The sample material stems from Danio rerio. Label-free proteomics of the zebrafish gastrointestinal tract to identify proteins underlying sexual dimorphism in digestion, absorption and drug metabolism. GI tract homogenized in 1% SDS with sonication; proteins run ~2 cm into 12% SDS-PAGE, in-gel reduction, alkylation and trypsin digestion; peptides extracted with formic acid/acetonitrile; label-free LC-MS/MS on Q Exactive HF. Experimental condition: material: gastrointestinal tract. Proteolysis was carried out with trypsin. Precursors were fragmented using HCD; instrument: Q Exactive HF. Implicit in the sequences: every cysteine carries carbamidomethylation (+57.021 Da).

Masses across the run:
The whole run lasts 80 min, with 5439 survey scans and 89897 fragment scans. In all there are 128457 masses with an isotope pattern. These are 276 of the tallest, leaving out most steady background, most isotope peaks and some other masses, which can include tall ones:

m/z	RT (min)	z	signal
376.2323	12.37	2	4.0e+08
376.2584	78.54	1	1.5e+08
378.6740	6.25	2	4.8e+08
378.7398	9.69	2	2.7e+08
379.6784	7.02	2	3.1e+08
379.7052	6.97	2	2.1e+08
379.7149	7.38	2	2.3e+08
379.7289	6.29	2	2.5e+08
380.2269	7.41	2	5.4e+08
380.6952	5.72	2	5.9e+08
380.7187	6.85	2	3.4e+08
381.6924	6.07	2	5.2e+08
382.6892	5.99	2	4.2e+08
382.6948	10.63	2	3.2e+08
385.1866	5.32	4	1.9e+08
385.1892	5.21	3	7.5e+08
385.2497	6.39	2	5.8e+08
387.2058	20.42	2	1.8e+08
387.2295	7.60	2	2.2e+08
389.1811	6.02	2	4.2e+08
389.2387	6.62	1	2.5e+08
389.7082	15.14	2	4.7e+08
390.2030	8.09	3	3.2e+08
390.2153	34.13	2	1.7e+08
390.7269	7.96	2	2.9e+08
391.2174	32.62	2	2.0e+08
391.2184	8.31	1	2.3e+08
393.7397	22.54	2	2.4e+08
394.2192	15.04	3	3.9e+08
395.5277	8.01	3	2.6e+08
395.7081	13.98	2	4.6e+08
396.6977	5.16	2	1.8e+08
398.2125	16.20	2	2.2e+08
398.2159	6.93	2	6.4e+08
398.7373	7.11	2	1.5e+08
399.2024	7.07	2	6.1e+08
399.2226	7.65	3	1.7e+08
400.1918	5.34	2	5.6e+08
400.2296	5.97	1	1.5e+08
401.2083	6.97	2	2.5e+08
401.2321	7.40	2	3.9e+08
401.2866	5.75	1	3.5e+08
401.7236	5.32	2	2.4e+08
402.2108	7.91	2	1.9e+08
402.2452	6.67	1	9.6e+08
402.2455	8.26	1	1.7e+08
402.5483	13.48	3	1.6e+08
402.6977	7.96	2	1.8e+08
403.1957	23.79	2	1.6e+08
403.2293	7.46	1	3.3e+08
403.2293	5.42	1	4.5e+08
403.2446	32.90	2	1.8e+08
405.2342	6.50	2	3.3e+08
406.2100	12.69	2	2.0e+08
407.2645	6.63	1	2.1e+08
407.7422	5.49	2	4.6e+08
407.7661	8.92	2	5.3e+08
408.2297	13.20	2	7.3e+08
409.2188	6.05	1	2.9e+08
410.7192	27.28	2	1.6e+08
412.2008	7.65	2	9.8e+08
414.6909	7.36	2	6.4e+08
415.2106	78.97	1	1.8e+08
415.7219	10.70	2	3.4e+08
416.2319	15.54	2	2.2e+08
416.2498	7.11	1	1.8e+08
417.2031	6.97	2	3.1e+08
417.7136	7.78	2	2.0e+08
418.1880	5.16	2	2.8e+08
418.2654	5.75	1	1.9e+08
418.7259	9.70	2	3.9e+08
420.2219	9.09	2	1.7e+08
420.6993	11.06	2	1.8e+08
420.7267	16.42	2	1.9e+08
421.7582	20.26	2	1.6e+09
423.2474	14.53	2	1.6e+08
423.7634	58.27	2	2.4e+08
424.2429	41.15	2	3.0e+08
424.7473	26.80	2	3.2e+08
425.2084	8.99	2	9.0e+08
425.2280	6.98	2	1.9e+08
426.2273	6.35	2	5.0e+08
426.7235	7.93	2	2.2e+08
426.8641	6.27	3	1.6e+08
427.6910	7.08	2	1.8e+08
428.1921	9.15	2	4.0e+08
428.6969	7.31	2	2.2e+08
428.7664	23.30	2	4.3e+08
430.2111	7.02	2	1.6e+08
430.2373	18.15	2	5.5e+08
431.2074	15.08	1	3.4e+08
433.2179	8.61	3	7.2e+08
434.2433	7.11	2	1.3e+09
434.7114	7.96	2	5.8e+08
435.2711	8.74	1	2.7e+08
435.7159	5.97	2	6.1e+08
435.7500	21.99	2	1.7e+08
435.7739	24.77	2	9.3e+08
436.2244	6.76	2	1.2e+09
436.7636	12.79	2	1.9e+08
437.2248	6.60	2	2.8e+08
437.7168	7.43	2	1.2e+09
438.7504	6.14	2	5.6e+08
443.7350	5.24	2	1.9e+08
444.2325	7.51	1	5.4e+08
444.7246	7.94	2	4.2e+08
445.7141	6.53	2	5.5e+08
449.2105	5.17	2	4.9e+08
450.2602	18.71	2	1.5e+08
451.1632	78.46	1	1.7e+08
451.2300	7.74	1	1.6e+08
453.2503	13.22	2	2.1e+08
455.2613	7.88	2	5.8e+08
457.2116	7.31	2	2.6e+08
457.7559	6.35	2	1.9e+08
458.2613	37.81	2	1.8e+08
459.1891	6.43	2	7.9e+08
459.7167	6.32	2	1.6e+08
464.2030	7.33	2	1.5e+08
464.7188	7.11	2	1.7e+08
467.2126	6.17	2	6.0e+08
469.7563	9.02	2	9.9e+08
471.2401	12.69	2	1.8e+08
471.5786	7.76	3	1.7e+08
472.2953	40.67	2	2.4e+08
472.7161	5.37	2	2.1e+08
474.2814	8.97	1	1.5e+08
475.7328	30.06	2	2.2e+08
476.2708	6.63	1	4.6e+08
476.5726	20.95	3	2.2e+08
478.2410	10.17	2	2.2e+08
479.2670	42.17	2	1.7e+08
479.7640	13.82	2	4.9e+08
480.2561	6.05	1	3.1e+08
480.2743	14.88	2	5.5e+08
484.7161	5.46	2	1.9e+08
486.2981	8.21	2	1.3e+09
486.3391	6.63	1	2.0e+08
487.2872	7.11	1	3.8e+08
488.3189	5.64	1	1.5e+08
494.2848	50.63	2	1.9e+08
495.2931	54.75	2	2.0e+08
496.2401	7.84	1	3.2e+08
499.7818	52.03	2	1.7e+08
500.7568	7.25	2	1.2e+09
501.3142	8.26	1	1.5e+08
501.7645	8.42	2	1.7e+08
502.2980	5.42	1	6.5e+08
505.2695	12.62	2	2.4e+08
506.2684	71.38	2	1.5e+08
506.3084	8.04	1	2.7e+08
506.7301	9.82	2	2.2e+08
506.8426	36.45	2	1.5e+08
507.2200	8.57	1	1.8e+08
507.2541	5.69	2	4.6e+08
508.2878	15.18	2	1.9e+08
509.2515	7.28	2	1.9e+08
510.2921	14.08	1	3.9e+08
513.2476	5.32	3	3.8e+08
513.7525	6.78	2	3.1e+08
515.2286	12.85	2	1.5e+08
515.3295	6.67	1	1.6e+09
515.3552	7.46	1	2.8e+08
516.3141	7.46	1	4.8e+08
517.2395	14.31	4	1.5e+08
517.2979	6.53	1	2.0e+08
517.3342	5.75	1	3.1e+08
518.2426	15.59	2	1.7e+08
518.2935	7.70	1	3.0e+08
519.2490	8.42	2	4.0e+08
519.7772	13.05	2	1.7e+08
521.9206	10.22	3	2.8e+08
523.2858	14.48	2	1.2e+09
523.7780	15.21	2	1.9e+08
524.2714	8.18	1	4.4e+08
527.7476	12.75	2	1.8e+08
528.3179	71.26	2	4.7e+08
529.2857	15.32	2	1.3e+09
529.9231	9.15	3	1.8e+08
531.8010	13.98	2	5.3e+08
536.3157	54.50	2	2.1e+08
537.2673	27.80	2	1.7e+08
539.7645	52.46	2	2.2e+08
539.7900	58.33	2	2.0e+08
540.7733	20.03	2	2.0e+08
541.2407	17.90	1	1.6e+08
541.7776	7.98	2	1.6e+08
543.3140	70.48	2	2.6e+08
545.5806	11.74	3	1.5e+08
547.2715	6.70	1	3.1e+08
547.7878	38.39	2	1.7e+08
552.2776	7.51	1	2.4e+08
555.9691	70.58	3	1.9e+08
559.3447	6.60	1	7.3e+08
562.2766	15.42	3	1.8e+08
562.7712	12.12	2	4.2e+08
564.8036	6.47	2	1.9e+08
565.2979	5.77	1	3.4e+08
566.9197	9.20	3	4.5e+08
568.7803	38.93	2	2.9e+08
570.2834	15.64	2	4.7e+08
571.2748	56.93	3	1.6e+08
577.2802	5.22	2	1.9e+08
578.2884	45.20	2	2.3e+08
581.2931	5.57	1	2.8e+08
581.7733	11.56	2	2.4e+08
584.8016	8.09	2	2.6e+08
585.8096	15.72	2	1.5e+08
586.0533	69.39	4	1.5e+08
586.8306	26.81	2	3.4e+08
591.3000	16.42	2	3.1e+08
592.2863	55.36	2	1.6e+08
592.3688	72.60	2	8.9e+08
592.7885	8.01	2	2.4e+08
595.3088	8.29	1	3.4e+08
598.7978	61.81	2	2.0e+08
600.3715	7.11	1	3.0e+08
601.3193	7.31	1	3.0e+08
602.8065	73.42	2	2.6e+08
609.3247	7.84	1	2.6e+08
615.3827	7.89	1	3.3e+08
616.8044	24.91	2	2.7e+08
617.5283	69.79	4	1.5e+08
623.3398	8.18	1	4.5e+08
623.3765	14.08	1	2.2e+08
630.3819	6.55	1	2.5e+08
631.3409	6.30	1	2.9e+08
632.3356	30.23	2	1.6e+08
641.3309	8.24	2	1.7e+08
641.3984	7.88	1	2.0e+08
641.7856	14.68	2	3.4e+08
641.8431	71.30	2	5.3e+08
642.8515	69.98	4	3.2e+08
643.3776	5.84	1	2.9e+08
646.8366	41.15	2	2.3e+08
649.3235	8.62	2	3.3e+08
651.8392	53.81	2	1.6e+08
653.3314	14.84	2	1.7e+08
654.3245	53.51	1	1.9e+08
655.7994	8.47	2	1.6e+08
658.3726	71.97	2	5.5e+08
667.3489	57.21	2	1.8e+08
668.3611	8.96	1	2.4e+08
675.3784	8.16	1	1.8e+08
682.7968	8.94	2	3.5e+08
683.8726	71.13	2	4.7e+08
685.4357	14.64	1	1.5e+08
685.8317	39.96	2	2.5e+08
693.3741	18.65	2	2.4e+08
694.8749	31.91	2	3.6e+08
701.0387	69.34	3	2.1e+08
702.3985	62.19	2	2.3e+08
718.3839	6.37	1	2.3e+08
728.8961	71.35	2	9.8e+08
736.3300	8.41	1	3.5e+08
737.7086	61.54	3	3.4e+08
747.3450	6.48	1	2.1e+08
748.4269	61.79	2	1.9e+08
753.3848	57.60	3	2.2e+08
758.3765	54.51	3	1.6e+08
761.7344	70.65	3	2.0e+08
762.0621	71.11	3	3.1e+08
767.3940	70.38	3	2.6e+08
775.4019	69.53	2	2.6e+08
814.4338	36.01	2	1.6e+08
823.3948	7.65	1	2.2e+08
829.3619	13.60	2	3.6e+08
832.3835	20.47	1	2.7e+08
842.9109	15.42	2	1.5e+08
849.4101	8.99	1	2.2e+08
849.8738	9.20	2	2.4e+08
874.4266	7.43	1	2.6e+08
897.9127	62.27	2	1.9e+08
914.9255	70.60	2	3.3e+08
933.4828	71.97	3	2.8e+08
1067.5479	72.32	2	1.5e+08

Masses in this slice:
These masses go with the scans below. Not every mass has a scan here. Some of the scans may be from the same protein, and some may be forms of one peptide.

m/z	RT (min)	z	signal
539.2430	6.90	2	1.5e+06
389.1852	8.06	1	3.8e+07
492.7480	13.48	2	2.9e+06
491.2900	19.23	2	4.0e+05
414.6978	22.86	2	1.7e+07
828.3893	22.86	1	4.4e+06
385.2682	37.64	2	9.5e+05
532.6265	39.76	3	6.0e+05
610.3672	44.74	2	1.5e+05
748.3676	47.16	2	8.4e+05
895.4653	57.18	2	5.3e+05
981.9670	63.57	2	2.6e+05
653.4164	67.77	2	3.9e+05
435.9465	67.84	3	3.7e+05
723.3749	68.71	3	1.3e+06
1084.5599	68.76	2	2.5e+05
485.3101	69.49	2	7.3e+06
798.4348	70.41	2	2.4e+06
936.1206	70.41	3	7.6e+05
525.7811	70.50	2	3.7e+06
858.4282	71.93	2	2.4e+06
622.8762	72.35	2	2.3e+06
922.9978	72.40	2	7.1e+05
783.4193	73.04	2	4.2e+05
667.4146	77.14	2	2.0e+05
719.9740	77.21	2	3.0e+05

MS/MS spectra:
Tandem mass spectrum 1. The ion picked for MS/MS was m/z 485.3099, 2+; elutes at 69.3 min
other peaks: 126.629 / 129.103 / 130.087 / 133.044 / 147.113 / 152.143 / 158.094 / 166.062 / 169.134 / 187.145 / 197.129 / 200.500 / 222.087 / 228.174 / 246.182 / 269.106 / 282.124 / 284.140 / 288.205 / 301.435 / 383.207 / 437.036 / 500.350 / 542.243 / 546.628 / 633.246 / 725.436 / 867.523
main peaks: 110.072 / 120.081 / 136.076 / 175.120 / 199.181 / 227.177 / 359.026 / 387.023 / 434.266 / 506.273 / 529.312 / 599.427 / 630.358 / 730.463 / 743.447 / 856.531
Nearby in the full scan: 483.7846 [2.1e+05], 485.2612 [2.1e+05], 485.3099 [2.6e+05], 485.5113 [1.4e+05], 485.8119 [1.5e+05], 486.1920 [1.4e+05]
Call: LLLTPWVK
How sure: strong
Fragment matches: a2 at 199.181 | y4 at 529.312 | y6 at 743.447 | b2 at 227.177 | y5 at 630.358 | y7 at 856.531 | y6-H2O at 725.436 | y1-H2O at 129.103 | internal-PWV at 383.207 | y1 at 147.113 | y1-NH3 at 130.087 | y2 at 246.182

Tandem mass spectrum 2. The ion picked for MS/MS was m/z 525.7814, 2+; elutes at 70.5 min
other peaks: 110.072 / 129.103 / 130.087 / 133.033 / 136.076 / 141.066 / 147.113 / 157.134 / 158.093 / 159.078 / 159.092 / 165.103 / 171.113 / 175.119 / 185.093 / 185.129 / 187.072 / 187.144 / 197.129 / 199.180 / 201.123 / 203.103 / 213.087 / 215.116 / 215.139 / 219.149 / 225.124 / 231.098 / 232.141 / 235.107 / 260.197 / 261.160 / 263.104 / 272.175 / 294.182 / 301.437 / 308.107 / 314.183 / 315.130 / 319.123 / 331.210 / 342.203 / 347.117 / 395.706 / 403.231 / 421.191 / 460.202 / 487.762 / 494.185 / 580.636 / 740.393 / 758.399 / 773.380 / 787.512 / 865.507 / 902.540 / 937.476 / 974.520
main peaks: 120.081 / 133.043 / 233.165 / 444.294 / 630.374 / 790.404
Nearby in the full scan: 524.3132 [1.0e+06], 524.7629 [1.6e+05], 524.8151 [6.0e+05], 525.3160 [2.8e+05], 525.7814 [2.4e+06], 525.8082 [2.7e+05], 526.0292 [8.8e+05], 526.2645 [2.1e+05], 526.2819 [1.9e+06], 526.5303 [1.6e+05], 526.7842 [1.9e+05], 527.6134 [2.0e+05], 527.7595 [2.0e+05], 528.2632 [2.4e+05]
Call: LFCWIVGR
How sure: very strong
Fragment matches: y6 at 790.404 | imm. F at 120.081 | y5 at 630.374 | a2 at 233.165 | y4 at 444.294 | imm. C(cam) at 133.043 | y3 at 331.210 | y7 at 937.476 | b2 at 261.160 | y2 at 232.141 | internal-CW-CO at 319.123 | y1 at 175.119 | internal-CW at 347.117 | b3 at 421.191 | internal-FC at 308.107 | y6²⁺ at 395.706 | internal-CWI at 460.202 | imm. W at 159.092 | y6-NH3 at 773.380 | y3-NH3 at 314.183 | y1-NH3 at 158.093 | internal-FCW at 494.185 | y2-NH3 at 215.116

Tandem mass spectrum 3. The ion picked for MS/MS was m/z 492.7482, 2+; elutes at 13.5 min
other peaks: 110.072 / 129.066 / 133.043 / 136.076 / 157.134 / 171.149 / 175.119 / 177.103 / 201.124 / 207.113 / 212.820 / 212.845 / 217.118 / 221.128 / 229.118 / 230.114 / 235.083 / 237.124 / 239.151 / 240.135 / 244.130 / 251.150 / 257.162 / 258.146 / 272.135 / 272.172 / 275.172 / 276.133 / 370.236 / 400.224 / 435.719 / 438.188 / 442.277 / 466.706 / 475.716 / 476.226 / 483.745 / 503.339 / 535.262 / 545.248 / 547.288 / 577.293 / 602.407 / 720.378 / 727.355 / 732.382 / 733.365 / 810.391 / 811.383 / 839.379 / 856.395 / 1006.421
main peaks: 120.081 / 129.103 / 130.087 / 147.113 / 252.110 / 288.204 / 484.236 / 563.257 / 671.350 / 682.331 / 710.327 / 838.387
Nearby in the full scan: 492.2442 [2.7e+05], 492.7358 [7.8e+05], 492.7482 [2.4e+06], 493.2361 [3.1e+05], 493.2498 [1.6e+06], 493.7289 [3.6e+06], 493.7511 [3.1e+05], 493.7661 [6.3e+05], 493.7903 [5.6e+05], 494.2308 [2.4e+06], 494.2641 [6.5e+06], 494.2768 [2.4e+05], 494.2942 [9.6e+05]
Call: RDFGSFQK
How sure: very strong
Fragment matches: y1-H2O at 129.103 | imm. F at 120.081 | b6 at 710.327 | b5 at 563.257 | y1 at 147.113 | a6 at 682.331 | prec-NH3²⁺ at 484.236 | b7 at 838.387 | y1-NH3 at 130.087 | a7 at 810.391 | y2-NH3 at 258.146 | b5-H2O at 545.248 | y2-H2O at 257.162 | a5 at 535.262 | prec-H2O²⁺ at 483.745 | b2 at 272.135 | b4 at 476.226 | y2 at 275.172

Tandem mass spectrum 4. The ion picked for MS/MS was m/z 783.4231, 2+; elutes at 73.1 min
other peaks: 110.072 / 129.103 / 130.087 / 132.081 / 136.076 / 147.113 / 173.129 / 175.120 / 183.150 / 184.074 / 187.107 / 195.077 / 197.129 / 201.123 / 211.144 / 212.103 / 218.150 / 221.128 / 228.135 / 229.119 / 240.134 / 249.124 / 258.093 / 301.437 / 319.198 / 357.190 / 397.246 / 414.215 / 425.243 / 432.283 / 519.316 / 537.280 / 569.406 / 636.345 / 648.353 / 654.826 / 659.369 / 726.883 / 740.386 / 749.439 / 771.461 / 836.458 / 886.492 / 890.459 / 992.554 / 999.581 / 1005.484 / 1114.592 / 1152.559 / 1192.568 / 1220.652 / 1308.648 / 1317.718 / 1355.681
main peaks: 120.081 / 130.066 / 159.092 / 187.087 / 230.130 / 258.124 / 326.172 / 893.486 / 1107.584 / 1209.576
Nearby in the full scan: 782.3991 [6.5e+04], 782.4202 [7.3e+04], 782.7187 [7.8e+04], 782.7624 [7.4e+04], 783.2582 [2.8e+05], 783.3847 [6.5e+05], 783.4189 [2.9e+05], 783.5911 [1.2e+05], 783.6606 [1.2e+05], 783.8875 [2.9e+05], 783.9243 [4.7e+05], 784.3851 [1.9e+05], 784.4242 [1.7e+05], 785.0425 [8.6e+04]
Call: TFPLDVGSIVGFTGR
How sure: very strong
Fragment matches: y9 at 893.486 | y11 at 1107.584 | internal-PLD at 326.172 | imm. F at 120.081 | a2 at 221.128 | y13²⁺ at 659.369 | y10 at 992.554 | y13 at 1317.718 | y5 at 537.280 | y6 at 636.345 | y8 at 836.458 | y12 at 1220.652 | internal-PLDV at 425.243 | y1 at 175.120 | b2 at 249.124 | y7 at 749.439
Probable co-eluting peptide: AWVGFDNQESITAK/2 at m/z 783.38, with y1 at 147.113 | y2 at 218.150 | b2 at 258.124 | y3 at 319.198 | b3 at 357.190 | b4 at 414.215 | y4 at 432.283 | y5 at 519.316 | y6 at 648.353 | y8 at 890.459 | y9 at 1005.484 | y10 at 1152.559 | y11 at 1209.576 | y12 at 1308.648

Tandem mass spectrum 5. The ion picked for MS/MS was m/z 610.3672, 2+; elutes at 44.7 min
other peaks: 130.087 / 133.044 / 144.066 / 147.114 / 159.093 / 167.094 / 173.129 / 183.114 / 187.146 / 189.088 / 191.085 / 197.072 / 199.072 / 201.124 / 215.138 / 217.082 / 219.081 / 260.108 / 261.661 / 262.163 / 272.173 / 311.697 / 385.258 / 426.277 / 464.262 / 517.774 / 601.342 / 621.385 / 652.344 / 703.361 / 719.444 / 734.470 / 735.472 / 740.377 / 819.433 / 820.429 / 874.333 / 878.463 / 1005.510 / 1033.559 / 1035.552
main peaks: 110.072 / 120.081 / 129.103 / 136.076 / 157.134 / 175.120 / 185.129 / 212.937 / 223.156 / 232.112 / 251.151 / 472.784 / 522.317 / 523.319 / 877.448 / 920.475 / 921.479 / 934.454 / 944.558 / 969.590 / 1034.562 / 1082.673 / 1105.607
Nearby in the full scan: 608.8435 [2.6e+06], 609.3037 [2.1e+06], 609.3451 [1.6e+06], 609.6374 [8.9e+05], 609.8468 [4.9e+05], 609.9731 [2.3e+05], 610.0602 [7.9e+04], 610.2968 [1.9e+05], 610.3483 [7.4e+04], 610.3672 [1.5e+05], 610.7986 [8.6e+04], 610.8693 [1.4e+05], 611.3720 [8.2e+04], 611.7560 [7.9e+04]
Call: HLGGVLAVANIR
How sure: strong
Fragment matches: y10 at 969.590 | imm. H at 110.072 | b2 at 251.151 | a2 at 223.156 | b11²⁺ at 523.319 | y1 at 175.120 | y11 at 1082.673 | b5 at 464.262

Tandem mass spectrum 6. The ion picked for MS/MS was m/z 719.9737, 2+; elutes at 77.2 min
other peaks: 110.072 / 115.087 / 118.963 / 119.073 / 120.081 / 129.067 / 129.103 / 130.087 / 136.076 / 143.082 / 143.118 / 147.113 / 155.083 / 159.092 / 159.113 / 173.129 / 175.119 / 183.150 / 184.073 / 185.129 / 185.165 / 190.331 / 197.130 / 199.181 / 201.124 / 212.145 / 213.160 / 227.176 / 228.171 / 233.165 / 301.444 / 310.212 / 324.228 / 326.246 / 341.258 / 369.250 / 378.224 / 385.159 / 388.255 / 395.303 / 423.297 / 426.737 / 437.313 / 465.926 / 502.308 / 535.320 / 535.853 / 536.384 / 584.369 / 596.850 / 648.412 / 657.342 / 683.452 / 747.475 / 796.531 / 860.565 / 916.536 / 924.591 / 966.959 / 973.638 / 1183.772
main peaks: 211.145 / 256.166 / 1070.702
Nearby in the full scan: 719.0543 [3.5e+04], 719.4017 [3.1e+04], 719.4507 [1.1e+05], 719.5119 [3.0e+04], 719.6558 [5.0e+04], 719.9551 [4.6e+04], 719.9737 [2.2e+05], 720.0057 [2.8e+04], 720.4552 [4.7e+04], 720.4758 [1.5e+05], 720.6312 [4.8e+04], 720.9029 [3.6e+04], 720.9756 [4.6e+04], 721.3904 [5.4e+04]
Call: AALIPILVLFLQK
How sure: very strong
Fragment matches: b3 at 256.166 | y9 at 1070.702 | internal-IP at 211.145 | internal-IP-CO at 183.150 | y7 at 860.565 | internal-LIP at 324.228 | internal-PILV at 423.297 | y4 at 535.320 | internal-PILVL at 536.384 | y1-H2O at 129.103 | internal-PILVLF at 683.452 | a4 at 341.258 | internal-LI-CO at 199.181 | b2 at 143.082 | y5 at 648.412 | y1 at 147.113 | y6 at 747.475 | imm. F at 120.081 | y9²⁺ at 535.853 | b4 at 369.250 | internal-LI at 227.176 | internal-LV-CO at 185.165 | y8 at 973.638 | y10 at 1183.772 | y3 at 388.255 | y1-NH3 at 130.087 | a3 at 228.171 | internal-LV at 213.160 | a2 at 115.087 | internal-LIPI at 437.313 | internal-ILV at 326.246 | internal-AL at 185.129

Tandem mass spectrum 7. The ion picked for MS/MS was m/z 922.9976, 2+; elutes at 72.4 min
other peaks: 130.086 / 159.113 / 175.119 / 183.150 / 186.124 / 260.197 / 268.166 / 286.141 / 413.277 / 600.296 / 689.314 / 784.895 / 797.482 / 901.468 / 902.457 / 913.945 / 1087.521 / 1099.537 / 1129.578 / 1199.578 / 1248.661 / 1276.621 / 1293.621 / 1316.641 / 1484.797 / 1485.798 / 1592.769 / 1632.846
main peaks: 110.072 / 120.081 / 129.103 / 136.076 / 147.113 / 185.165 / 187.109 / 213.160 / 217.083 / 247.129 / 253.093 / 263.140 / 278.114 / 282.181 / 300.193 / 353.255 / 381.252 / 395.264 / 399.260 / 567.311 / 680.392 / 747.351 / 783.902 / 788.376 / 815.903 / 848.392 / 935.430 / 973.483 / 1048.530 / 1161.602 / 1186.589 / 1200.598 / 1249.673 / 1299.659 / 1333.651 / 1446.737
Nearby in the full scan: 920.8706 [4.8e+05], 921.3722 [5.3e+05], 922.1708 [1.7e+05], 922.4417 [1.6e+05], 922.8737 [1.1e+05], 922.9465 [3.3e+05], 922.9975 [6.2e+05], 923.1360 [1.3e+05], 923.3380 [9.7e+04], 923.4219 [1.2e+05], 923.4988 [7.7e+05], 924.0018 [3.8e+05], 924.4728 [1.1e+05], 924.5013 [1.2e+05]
Call: LVSVLGDLLSTKEENVE
How sure: very strong
Fragment matches: a2 at 185.165 | b2 at 213.160 | b3-H2O at 282.181 | y8 at 935.430 | b4-H2O at 381.252 | b3 at 300.193 | y12 at 1333.651 | y9 at 1048.530 | y13 at 1446.737 | internal-VS at 187.109 | y7 at 848.392 | y10 at 1161.602 | b4 at 399.260 | y6 at 747.351 | y2 at 247.129 | internal-LGD at 286.141 | internal-VS-CO at 159.113 | y15 at 1632.846 | y12-NH3 at 1316.641 | y11 at 1276.621 | b14 M+1 at 1485.798 | b14 at 1484.797 | b8 at 797.482

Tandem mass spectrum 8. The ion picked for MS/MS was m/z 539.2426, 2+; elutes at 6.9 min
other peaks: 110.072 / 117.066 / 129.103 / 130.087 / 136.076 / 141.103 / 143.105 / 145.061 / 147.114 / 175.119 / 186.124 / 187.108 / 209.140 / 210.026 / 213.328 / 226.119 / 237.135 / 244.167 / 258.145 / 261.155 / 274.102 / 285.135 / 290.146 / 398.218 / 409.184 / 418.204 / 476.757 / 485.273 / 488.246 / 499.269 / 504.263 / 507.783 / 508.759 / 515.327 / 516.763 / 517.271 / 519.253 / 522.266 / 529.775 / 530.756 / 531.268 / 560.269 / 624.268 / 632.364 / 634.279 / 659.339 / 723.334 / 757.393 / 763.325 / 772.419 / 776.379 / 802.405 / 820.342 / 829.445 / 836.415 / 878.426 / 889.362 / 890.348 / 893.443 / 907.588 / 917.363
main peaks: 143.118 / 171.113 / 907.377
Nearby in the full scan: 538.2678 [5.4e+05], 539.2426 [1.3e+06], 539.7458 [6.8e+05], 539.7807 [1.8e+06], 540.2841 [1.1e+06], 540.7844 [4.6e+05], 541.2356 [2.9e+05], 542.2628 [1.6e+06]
Call: AVSGEDTQDR
How sure: very strong
Fragment matches: y8 at 907.377 | a2 at 143.118 | b2 at 171.113 | y7 at 820.342 | y5 at 634.279 | y1 at 175.119 | y4 at 519.253 | y6 at 763.325 | internal-SG at 145.061 | internal-SGE at 274.102 | y8-H2O at 889.362 | b3 at 258.145 | y3 at 418.204 | internal-VS at 187.108 | internal-SG-CO at 117.066 | y2 at 290.146 | y8-NH3 at 890.348

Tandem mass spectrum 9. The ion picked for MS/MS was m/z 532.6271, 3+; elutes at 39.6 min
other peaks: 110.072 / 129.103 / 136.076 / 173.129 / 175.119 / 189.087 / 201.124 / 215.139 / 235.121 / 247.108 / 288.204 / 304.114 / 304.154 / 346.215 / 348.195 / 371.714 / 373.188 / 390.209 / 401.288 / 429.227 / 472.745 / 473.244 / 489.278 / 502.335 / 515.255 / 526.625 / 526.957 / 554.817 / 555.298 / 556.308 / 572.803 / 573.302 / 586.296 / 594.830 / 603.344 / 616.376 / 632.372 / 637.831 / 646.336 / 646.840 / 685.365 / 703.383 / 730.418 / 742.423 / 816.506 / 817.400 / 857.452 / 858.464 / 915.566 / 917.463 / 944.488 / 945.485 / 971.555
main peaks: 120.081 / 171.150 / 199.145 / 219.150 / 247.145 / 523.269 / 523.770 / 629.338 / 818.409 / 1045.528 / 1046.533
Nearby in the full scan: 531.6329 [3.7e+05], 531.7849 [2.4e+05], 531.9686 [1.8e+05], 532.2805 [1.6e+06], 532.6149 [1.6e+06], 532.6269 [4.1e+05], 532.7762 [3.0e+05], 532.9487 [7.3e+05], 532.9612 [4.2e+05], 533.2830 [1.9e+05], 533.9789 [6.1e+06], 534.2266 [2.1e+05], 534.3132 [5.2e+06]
Call: QYVPHLQNNTILR
How sure: very strong
Fragment matches: y1 at 175.119 | imm. Y at 136.076 | prec-NH3³⁺ at 526.957 | y10²⁺ at 603.344 | imm. H at 110.072 | y2 at 288.204 | prec-H2O³⁺ at 526.625 | y8 at 971.555 | b5-H2O²⁺ at 304.154 | y6 at 730.418 | y9²⁺ at 554.817 | b11-NH3²⁺ at 646.336 | y3 at 401.288 | y4 at 502.335 | b3-H2O at 373.188 | y5 at 616.376 | y10-NH3²⁺ at 594.830

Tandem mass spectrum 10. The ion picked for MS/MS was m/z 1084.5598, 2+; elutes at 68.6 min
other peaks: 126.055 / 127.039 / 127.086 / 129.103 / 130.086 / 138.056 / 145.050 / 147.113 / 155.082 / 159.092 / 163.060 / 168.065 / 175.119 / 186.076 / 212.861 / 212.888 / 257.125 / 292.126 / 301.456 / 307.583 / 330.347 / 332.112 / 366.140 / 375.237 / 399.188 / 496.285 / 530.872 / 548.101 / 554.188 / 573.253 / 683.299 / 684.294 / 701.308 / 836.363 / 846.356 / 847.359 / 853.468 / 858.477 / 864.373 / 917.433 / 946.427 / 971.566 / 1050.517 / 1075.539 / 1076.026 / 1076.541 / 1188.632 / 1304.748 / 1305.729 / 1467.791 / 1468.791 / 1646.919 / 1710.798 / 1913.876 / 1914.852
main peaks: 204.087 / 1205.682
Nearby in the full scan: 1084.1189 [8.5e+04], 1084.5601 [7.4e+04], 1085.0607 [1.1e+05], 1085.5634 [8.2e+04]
Call: ESDLQQYVPHLQNNTILR
How sure: strong
Fragment matches: y10 at 1205.682 | y11 at 1304.748 | prec-NH3²⁺ at 1076.026 | b7 at 864.373 | y12 M+1 at 1468.791 | y7 at 858.477 | prec-H2O²⁺ at 1075.539 | b6 at 701.308 | y12 at 1467.791 | y1 at 175.119 | b3 at 332.112 | y10-NH3 at 1188.632 | y8 at 971.566 | internal-QQ at 257.125 | b7-NH3 at 847.359 | b5 at 573.253 | b7-H2O at 846.356 | y14-H2O²⁺ at 853.468 | b8-NH3 at 946.427 | b6-NH3 at 684.294 | b6-H2O at 683.299

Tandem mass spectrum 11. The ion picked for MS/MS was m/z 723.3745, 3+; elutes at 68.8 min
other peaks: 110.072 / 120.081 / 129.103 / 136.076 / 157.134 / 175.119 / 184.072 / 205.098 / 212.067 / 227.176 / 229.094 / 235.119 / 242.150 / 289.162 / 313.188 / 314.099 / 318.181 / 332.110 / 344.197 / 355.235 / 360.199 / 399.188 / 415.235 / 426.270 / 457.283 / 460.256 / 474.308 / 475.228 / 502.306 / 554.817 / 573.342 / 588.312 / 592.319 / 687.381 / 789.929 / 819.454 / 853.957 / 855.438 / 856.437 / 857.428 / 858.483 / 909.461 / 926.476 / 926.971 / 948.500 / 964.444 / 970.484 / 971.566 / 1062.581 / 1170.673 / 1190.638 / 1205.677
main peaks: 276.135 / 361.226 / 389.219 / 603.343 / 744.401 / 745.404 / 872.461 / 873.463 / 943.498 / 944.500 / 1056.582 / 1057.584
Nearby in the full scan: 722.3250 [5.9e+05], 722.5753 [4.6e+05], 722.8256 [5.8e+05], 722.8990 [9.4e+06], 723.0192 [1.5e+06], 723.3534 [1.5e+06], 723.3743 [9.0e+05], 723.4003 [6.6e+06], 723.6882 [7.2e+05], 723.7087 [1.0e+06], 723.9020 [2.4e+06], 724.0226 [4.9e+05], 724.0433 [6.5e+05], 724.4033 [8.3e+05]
The same neutral mass as scan 10, in a different charge state and at about the same time. The peaks in common include that scan's b3, y1, y7, y8 and y10.
Call: ESDLQQYVPHLQNNTILR
How sure: strong
Fragment matches: y10²⁺ at 603.343 | y10 at 1205.677 | y13-NH3²⁺ at 789.929 | y14-NH3²⁺ at 853.957 | y9²⁺ at 554.817 | y1 at 175.119 | y8 at 971.566 | y7 at 858.483 | b3-H2O at 314.099 | b3 at 332.110 | imm. H at 110.072 | imm. Y at 136.076
Probable co-eluting peptide: FGAILAQGVLDAGGR/2 at m/z 722.90, with b2 at 205.098 | b3 at 276.135 | y3 at 289.162 | y4 at 360.199 | b4 at 389.219 | y5 at 475.228 | b5 at 502.306 | b6 at 573.342 | y6 at 588.312 | y7 at 687.381 | y8 at 744.401 | y9 at 872.461 | y10 at 943.498 | y11 at 1056.582

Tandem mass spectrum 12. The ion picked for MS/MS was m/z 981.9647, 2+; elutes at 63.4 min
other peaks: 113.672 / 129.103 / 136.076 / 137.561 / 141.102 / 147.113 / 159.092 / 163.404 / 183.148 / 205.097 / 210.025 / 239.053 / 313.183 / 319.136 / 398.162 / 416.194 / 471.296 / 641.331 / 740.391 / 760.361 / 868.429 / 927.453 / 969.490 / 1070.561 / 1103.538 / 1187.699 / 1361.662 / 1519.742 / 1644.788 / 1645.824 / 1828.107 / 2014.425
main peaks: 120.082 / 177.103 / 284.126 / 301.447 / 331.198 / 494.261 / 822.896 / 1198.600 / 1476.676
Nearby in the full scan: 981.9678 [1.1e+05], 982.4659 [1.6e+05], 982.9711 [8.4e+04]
Call: GFNPADYQTTQVFYPSK
How sure: very strong
Fragment matches: y3 at 331.198 | y14²⁺ at 822.896 | y4 at 494.261 | y12 at 1476.676 | y10 at 1198.600 | internal-PAD at 284.126 | a2 at 177.103 | imm. F at 120.082 | y11 at 1361.662 | y9 at 1070.561 | y8 at 969.490 | imm. Y at 136.076 | y14 at 1644.788 | y1-H2O at 129.103 | y1 at 147.113 | b3 at 319.136 | y5 at 641.331 | b2 at 205.097 | y6 at 740.391 | y3-H2O at 313.183 | b4 at 416.194

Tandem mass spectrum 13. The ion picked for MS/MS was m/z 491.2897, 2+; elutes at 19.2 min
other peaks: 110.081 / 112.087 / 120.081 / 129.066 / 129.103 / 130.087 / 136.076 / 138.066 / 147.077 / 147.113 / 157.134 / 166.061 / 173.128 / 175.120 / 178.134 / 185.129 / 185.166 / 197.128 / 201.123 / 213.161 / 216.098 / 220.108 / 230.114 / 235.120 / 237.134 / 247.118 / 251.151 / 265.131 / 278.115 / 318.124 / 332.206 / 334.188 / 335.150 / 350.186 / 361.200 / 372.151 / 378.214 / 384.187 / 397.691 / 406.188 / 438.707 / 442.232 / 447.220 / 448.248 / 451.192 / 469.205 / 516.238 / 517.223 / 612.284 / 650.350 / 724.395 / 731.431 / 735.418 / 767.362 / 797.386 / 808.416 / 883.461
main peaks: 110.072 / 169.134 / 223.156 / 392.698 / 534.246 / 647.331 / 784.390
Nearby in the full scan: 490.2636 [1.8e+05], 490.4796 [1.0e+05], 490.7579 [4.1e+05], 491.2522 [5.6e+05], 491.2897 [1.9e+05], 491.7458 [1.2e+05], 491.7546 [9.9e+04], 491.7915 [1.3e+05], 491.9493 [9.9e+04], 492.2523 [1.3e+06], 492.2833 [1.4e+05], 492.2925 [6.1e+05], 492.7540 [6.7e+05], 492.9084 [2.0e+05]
Call: HIVGDSLIK
How sure: very weak
Competing matches: HLVGDSLIK, very weak
Fragment matches for the first candidate: imm. H at 110.072 | a2 at 223.156 | b2 at 251.151 | y1-H2O at 129.103 | y1 at 147.113 | y1-NH3 at 130.087 | y7 at 731.431 | b3-H2O at 332.206

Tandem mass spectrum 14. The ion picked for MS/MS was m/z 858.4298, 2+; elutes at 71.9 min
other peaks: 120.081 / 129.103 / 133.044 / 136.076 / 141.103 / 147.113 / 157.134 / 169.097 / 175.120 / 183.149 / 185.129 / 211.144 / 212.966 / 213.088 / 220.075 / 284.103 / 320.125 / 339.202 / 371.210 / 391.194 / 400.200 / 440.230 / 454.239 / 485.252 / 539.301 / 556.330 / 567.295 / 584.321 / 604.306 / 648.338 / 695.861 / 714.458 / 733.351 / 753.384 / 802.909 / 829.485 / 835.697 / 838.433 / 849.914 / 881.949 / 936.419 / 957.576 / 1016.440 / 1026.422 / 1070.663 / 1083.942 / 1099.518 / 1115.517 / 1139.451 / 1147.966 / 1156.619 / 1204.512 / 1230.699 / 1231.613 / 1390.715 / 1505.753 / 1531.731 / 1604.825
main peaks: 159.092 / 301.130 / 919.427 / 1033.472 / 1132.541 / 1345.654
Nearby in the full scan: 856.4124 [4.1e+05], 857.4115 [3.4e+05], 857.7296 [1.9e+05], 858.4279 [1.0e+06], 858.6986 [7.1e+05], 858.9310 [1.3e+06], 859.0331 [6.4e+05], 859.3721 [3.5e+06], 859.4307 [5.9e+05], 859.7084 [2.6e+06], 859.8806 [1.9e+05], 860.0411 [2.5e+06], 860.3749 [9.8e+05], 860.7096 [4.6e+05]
Call: AIWNVVNWENVSER
How sure: very strong
Fragment matches: y9 at 1132.541 | y8 at 1033.472 | imm. W at 159.092 | internal-WN at 301.130 | y7 at 919.427 | y11 at 1345.654 | y6 at 733.351 | b5 at 584.321 | y10 at 1231.613 | y1 at 175.120 | y3 at 391.194 | internal-WNV at 400.200 | a2 at 157.134 | b4 at 485.252 | y5 at 604.306 | b2 at 185.129 | b5-NH3 at 567.295 | y12 at 1531.731 | prec-NH3²⁺ at 849.914 | y8-NH3 at 1016.440 | y9-NH3 at 1115.517 | b3 at 371.210

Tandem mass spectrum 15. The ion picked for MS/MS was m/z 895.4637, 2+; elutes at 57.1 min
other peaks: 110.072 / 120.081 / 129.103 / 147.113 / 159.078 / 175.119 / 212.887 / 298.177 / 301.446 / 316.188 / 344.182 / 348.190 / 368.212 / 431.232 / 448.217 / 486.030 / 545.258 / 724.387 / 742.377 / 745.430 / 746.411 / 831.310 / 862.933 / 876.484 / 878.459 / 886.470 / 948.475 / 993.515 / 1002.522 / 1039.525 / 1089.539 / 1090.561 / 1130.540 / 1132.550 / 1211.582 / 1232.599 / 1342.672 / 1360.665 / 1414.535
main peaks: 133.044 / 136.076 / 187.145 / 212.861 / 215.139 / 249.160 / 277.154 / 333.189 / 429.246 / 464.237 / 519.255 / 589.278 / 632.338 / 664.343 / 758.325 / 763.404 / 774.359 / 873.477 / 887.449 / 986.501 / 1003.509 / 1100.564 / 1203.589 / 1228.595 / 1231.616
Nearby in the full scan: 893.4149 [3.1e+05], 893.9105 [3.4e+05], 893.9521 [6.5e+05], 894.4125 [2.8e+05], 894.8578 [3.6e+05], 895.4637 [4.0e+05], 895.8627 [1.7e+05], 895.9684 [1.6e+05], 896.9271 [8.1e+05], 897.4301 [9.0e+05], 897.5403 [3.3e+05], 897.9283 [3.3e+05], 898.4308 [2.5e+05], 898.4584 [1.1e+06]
Call: YIATLQNVIGQCPGQK
How sure: very strong
Fragment matches: y8 at 887.449 | y4 at 429.246 | y7 at 774.359 | a2 at 249.160 | imm. C(cam) at 133.044 | y10 at 1100.564 | b2 at 277.154 | imm. Y at 136.076 | y11 at 1228.595 | y5 at 589.278 | y9 at 986.501 | y1-H2O at 129.103 | b4-H2O at 431.232 | y11-NH3 at 1211.582 | y1 at 147.113 | b3 at 348.190 | prec-H2O²⁺ at 886.470

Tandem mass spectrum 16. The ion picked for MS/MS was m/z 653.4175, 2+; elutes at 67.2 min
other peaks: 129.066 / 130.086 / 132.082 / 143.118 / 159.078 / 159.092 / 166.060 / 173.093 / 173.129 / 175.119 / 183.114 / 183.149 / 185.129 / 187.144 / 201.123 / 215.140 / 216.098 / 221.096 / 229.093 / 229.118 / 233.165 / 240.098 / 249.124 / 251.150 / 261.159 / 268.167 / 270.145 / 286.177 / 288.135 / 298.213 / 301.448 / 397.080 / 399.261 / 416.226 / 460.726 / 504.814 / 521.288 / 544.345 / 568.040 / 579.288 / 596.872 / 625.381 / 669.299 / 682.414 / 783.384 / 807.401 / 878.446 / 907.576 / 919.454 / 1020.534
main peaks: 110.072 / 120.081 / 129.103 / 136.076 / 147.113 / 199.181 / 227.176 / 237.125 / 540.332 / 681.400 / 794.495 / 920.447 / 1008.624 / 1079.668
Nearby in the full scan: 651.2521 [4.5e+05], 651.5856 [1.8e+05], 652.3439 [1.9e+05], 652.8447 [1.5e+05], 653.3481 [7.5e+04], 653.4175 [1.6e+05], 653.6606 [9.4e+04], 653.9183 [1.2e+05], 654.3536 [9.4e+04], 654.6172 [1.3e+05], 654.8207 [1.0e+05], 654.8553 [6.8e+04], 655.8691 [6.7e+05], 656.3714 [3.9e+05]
Call: ILATILHLGNLK
How sure: very strong
Fragment matches: a2 at 199.181 | y1-H2O at 129.103 | y10 at 1079.668 | imm. H at 110.072 | b2 at 227.176 | y7 at 794.495 | y1 at 147.113 | y6 at 681.400 | y10²⁺ at 540.332 | y9 at 1008.624 | internal-LAT at 286.177 | y8 at 907.576 | y1-NH3 at 130.086 | y9²⁺ at 504.814 | b4 at 399.261 | y11²⁺ at 596.872 | internal-LAT-H2O at 268.167 | y5 at 544.345 | b3 at 298.213

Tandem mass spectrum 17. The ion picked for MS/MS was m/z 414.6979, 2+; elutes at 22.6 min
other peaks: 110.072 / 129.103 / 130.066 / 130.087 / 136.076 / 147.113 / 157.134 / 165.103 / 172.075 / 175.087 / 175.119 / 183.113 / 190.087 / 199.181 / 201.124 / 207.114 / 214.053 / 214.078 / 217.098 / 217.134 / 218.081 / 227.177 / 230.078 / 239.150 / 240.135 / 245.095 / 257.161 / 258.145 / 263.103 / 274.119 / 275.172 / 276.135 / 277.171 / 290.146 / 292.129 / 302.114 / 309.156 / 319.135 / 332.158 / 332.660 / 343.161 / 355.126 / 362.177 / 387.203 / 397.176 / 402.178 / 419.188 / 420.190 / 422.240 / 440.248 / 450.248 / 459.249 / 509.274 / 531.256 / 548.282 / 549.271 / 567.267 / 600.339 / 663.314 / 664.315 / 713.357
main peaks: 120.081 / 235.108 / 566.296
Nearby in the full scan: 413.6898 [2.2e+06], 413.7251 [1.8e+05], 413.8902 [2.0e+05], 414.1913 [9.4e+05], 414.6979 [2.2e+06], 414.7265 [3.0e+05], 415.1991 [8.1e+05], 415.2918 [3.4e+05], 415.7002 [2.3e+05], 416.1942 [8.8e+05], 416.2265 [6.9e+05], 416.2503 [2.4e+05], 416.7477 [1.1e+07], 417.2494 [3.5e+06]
Call: DFGSFQK
How sure: very strong
Fragment matches: a2 at 235.108 | y5 at 566.296 | imm. F at 120.081 | y1-H2O at 129.103 | y2-NH3 at 258.145 | y1 at 147.113 | internal-FQ at 276.135 | y4 at 509.274 | y2 at 275.172 | y3 at 422.240 | b2 at 263.103 | y5-H2O at 548.282 | internal-GSFQ at 420.190 | y2-H2O at 257.161 | y1-NH3 at 130.087 | y5-NH3 at 549.271 | a3 at 292.129 | b2-H2O at 245.095 | y6 at 713.357 | b3-H2O at 302.114

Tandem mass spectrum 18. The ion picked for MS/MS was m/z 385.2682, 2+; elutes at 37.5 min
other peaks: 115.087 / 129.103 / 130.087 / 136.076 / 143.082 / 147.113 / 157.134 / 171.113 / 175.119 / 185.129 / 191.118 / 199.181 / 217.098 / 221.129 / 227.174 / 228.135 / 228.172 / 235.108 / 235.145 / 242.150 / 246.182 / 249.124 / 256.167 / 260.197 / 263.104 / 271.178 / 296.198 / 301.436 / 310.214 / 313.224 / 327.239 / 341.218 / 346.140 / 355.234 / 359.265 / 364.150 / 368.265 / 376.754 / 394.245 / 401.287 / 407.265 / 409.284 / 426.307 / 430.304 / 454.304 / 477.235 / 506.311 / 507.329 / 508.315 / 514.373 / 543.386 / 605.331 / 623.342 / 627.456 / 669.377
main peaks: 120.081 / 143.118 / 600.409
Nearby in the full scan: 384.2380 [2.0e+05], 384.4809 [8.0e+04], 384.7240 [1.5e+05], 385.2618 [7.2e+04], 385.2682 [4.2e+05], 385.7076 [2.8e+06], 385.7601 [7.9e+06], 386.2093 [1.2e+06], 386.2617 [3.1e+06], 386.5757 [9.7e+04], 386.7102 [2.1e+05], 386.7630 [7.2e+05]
Call: AALIIIR
How sure: strong
Fragment matches: y3 at 401.287 | y4 at 514.373 | y5 at 627.456 | prec-NH3²⁺ at 376.754 | y1 at 175.119 | a2 at 115.087 | b2 at 143.082 | a3 at 228.172 | b3 at 256.167 | y2-NH3 at 271.178

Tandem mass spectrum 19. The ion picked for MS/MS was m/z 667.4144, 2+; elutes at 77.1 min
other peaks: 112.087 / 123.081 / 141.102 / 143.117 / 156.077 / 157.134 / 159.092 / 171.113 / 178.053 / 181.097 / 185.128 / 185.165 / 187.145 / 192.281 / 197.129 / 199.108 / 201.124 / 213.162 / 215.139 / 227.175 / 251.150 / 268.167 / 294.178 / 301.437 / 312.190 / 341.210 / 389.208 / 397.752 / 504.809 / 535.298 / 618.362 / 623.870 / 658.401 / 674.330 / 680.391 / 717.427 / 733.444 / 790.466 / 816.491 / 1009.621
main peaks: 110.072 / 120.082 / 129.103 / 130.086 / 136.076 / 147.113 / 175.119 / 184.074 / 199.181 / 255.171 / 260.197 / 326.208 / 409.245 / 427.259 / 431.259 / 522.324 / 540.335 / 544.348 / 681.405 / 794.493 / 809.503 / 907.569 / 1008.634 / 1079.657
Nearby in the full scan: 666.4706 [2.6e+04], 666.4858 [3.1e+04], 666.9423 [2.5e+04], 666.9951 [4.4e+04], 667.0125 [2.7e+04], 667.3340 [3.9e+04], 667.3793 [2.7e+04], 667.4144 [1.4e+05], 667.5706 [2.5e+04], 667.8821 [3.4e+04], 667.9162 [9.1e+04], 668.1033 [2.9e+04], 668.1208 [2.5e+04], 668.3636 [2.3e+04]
Compared with scan 16, this peptide measures about 27.99 Da heavier. Shared peaks include that scan's y1, y5, y6, y7, y8, y9, y9²⁺ and y10. Moved by the same mass: that scan's b2 to 255.171, b3 to 326.208, b4 to 427.259.
Call: (fo)-ILATILHLGNLK
How sure: strong
Fragment matches: y1-H2O at 129.103 | b2 at 255.171 | imm. H at 110.072 | y6 at 681.405 | y7 at 794.493 | y9 at 1008.634 | b4-H2O at 409.245 | y1 at 147.113 | b5 at 540.335 | y8 at 907.569 | b3 at 326.208 | y1-NH3 at 130.086 | y10 at 1079.657 | y5 at 544.348 | b5-H2O at 522.324 | y4 at 431.259 | b4 at 427.259 | y2 at 260.197 | internal-TI-CO at 187.145 | internal-TI at 215.139 | y9²⁺ at 504.809 | internal-LG at 171.113 | internal-LG-CO at 143.117 | internal-LA-CO at 157.134 | internal-LH at 251.150 | prec-H2O²⁺ at 658.401 | a2 at 227.175 | internal-LA at 185.128 | internal-TI-H2O at 197.129 | y7²⁺ at 397.752 | y6²⁺ at 341.210

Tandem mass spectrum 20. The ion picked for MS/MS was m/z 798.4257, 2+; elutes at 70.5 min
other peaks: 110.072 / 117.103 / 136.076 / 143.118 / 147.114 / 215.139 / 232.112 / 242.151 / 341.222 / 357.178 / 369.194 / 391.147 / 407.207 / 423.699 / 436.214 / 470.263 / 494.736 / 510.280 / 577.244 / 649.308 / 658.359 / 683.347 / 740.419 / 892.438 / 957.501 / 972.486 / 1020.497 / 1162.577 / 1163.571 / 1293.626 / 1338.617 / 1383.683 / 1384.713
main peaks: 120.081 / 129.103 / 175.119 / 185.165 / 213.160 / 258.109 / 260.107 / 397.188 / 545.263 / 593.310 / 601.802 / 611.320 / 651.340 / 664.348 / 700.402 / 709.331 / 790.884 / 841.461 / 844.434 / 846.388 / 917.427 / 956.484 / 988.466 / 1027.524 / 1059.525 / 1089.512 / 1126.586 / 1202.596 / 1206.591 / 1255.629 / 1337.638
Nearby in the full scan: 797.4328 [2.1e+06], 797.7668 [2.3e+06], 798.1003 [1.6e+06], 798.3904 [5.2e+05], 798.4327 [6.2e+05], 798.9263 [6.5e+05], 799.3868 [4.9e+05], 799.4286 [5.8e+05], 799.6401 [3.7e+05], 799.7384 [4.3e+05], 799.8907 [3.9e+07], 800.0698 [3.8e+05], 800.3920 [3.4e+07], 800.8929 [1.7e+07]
Call: VIQEVADTYAFIAR
How sure: very strong
Fragment matches: y9 at 1027.524 | a2 at 185.165 | y8 at 956.484 | imm. F at 120.081 | y10 at 1126.586 | y11 at 1255.629 | y1 at 175.119 | y7 at 841.461 | b2 at 213.160 | y12-H2O²⁺ at 683.347 | b4 at 470.263 | b3 at 341.222 | imm. Y at 136.076 | y6 at 740.419 | y12 at 1383.683 | internal-QEV at 357.178

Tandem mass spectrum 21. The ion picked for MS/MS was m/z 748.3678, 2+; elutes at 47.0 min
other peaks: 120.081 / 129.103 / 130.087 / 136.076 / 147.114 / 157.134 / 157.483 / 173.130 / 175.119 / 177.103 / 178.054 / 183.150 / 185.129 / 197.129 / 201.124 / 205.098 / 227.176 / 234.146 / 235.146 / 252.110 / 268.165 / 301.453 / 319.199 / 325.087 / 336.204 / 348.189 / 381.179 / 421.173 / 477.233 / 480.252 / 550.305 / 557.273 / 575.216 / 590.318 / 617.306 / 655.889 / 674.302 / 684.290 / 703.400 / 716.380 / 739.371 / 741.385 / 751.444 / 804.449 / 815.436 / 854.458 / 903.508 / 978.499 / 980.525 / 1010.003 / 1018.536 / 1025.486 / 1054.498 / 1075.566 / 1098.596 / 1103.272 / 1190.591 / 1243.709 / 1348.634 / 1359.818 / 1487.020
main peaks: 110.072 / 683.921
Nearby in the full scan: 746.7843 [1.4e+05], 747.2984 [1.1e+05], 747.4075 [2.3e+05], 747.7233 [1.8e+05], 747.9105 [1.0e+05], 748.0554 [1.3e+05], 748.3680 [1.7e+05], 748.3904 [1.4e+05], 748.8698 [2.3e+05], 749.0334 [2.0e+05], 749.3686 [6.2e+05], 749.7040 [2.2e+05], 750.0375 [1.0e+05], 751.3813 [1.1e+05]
Call: FGTDGDVTLIENSK
How sure: very strong
Fragment matches: imm. F at 120.081 | y7 at 804.449 | y4 at 477.233 | y5 at 590.318 | y1-H2O at 129.103 | prec-H2O²⁺ at 739.371 | y2 at 234.146 | y1 at 147.114 | b2 at 205.098 | y10 at 1075.566 | y3 at 348.189 | y11 at 1190.591 | y6 at 703.400 | y9 at 1018.536 | b4 at 421.173 | y1-NH3 at 130.087 | a2 at 177.103 | b6-H2O at 575.216

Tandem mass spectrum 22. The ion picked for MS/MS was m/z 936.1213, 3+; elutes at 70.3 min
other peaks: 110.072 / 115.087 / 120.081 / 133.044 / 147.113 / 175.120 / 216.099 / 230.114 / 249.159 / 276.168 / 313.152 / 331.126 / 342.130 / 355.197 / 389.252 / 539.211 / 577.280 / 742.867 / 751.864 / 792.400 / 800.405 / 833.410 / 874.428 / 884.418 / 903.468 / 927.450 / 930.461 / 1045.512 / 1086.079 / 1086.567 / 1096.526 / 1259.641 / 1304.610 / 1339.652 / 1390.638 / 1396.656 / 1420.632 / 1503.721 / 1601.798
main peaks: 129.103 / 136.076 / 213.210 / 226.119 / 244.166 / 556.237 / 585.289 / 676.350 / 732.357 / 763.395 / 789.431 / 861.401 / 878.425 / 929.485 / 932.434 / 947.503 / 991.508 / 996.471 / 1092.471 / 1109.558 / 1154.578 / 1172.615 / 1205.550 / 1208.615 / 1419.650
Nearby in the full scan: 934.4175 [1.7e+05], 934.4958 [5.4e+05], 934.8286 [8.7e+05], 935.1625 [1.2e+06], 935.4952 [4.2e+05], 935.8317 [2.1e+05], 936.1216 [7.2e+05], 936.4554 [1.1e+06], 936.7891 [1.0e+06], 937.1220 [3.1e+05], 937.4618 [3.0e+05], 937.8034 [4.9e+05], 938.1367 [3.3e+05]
Call: LYYHVLGTPQSQDVLCAEFPDEPK
How sure: very strong
Fragment matches: y5 at 585.289 | y9 at 1092.471 | b8 at 947.503 | y10 at 1205.550 | internal-PQSQD at 556.237 | y8 at 932.434 | imm. Y at 136.076 | y6 at 732.357 | b5 at 676.350 | y2 at 244.166 | y7 at 861.401 | b6 at 789.431 | b8-H2O at 929.485 | y1-H2O at 129.103 | internal-PQ at 226.119 | y12 at 1419.650 | b10 at 1172.615 | y1 at 147.113 | y11 at 1304.610 | internal-SQD at 331.126 | b13²⁺ at 751.864 | internal-PDE at 342.130 | b14 at 1601.798 | y3-H2O at 355.197 | imm. H at 110.072 | imm. F at 120.081 | b4 at 577.280 | b11 at 1259.641 | a2 at 249.159 | imm. C(cam) at 133.044 | internal-PQS at 313.152 | b13-H2O²⁺ at 742.867 | b14-H2O²⁺ at 792.400 | internal-QS at 216.099

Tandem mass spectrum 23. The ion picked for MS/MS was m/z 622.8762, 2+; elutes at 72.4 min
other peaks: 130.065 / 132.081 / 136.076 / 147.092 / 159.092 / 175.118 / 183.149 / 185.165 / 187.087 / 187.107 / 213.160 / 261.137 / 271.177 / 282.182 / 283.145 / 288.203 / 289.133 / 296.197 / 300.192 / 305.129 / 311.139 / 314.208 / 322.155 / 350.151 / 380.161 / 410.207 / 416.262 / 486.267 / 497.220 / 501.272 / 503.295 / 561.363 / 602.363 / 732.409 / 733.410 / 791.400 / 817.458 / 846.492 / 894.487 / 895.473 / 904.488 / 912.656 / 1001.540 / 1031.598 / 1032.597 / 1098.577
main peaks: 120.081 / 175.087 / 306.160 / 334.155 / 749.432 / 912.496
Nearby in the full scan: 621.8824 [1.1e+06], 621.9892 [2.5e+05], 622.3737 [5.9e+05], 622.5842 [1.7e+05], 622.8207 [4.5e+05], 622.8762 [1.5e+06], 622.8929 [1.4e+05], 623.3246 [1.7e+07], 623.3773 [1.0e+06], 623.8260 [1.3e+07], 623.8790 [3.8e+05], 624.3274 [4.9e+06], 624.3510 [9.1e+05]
Relative to scan 7, the neutral mass is about 600.24 Da lighter. Shared peaks include that scan's b2 and b3. Moved by the same mass: scan 7's y10 to 561.363 (y5 here), y12 to 733.410 (y7 here), y13 to 846.492 (y8 here), y15 to 1032.597 (y10 here).
Call: LVSVLGDLLSTK
How sure: strong
Fragment matches: a2 at 185.165 | y10 at 1032.597 | b2 at 213.160 | y7 at 733.410 | y8 at 846.492 | b3 at 300.192 | b3-H2O at 282.182 | y5 at 561.363

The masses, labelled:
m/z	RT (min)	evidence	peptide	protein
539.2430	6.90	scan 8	AVSGEDTQDR	eif3a
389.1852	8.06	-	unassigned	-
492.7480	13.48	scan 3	RDFGSFQK	sod2
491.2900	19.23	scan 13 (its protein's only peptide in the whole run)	HIVGDSLIK (only a guess)	bco2a, if the peptide is right (rests on one peptide)
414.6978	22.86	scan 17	DFGSFQK	sod2
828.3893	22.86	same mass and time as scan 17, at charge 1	DFGSFQK	sod2
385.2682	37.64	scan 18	AALIIIR	myo1d
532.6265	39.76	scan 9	QYVPHLQNNTILR	eif3a
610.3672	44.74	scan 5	HLGGVLAVANIR	prep
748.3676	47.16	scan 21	FGTDGDVTLIENSK	myo1d
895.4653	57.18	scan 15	YIATLQNVIGQCPGQK	prep
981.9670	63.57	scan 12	GFNPADYQTTQVFYPSK	prep
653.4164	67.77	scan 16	ILATILHLGNLK	myo1d
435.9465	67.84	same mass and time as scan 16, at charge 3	ILATILHLGNLK	myo1d
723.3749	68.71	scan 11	ESDLQQYVPHLQNNTILR	eif3a
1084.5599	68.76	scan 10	ESDLQQYVPHLQNNTILR	eif3a
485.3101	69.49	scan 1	LLLTPWVK	eif3a
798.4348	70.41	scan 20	VIQEVADTYAFIAR	prep
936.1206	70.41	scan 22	LYYHVLGTPQSQDVLCAEFPDEPK	prep
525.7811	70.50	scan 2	LFCWIVGR	myo1d
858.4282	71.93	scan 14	AIWNVVNWENVSER	sod2
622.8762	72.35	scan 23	LVSVLGDLLSTK	myo1d
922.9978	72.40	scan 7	LVSVLGDLLSTKEENVE	myo1d
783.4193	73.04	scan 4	TFPLDVGSIVGFTGR	prep
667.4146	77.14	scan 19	(fo)-ILATILHLGNLK	myo1d
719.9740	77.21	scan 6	AALIPILVLFLQK	a variant or close relative of myo1d

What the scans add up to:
- Scans 1, 8, 9, 10 and 11: 4 peptides of Eukaryotic translation initiation factor 3 subunit A (eif3a, Q6PCR7). These scans cover residues 131-140, 144-151 and 421-438 of its 1267 residues.
- Scans 2, 6, 7, 16, 18, 19, 21 and 23: 7 peptides of Unconventional myosin-Id (myo1d, E7F9L8) or of its close relatives.
- Scans 3, 14 and 17: 3 peptides of Superoxide dismutase (sod2, Q6P980). These scans cover residues 125-132 and 205-218 of its 224 residues.
- Scans 4, 5, 12, 15, 20 and 22: 6 peptides of Prolyl endopeptidase isoform X1 (prep, A0AC58I311). These scans cover residues 209-232, 373-387, 428-444, 493-504, 651-666 and 688-701 of its 709 residues.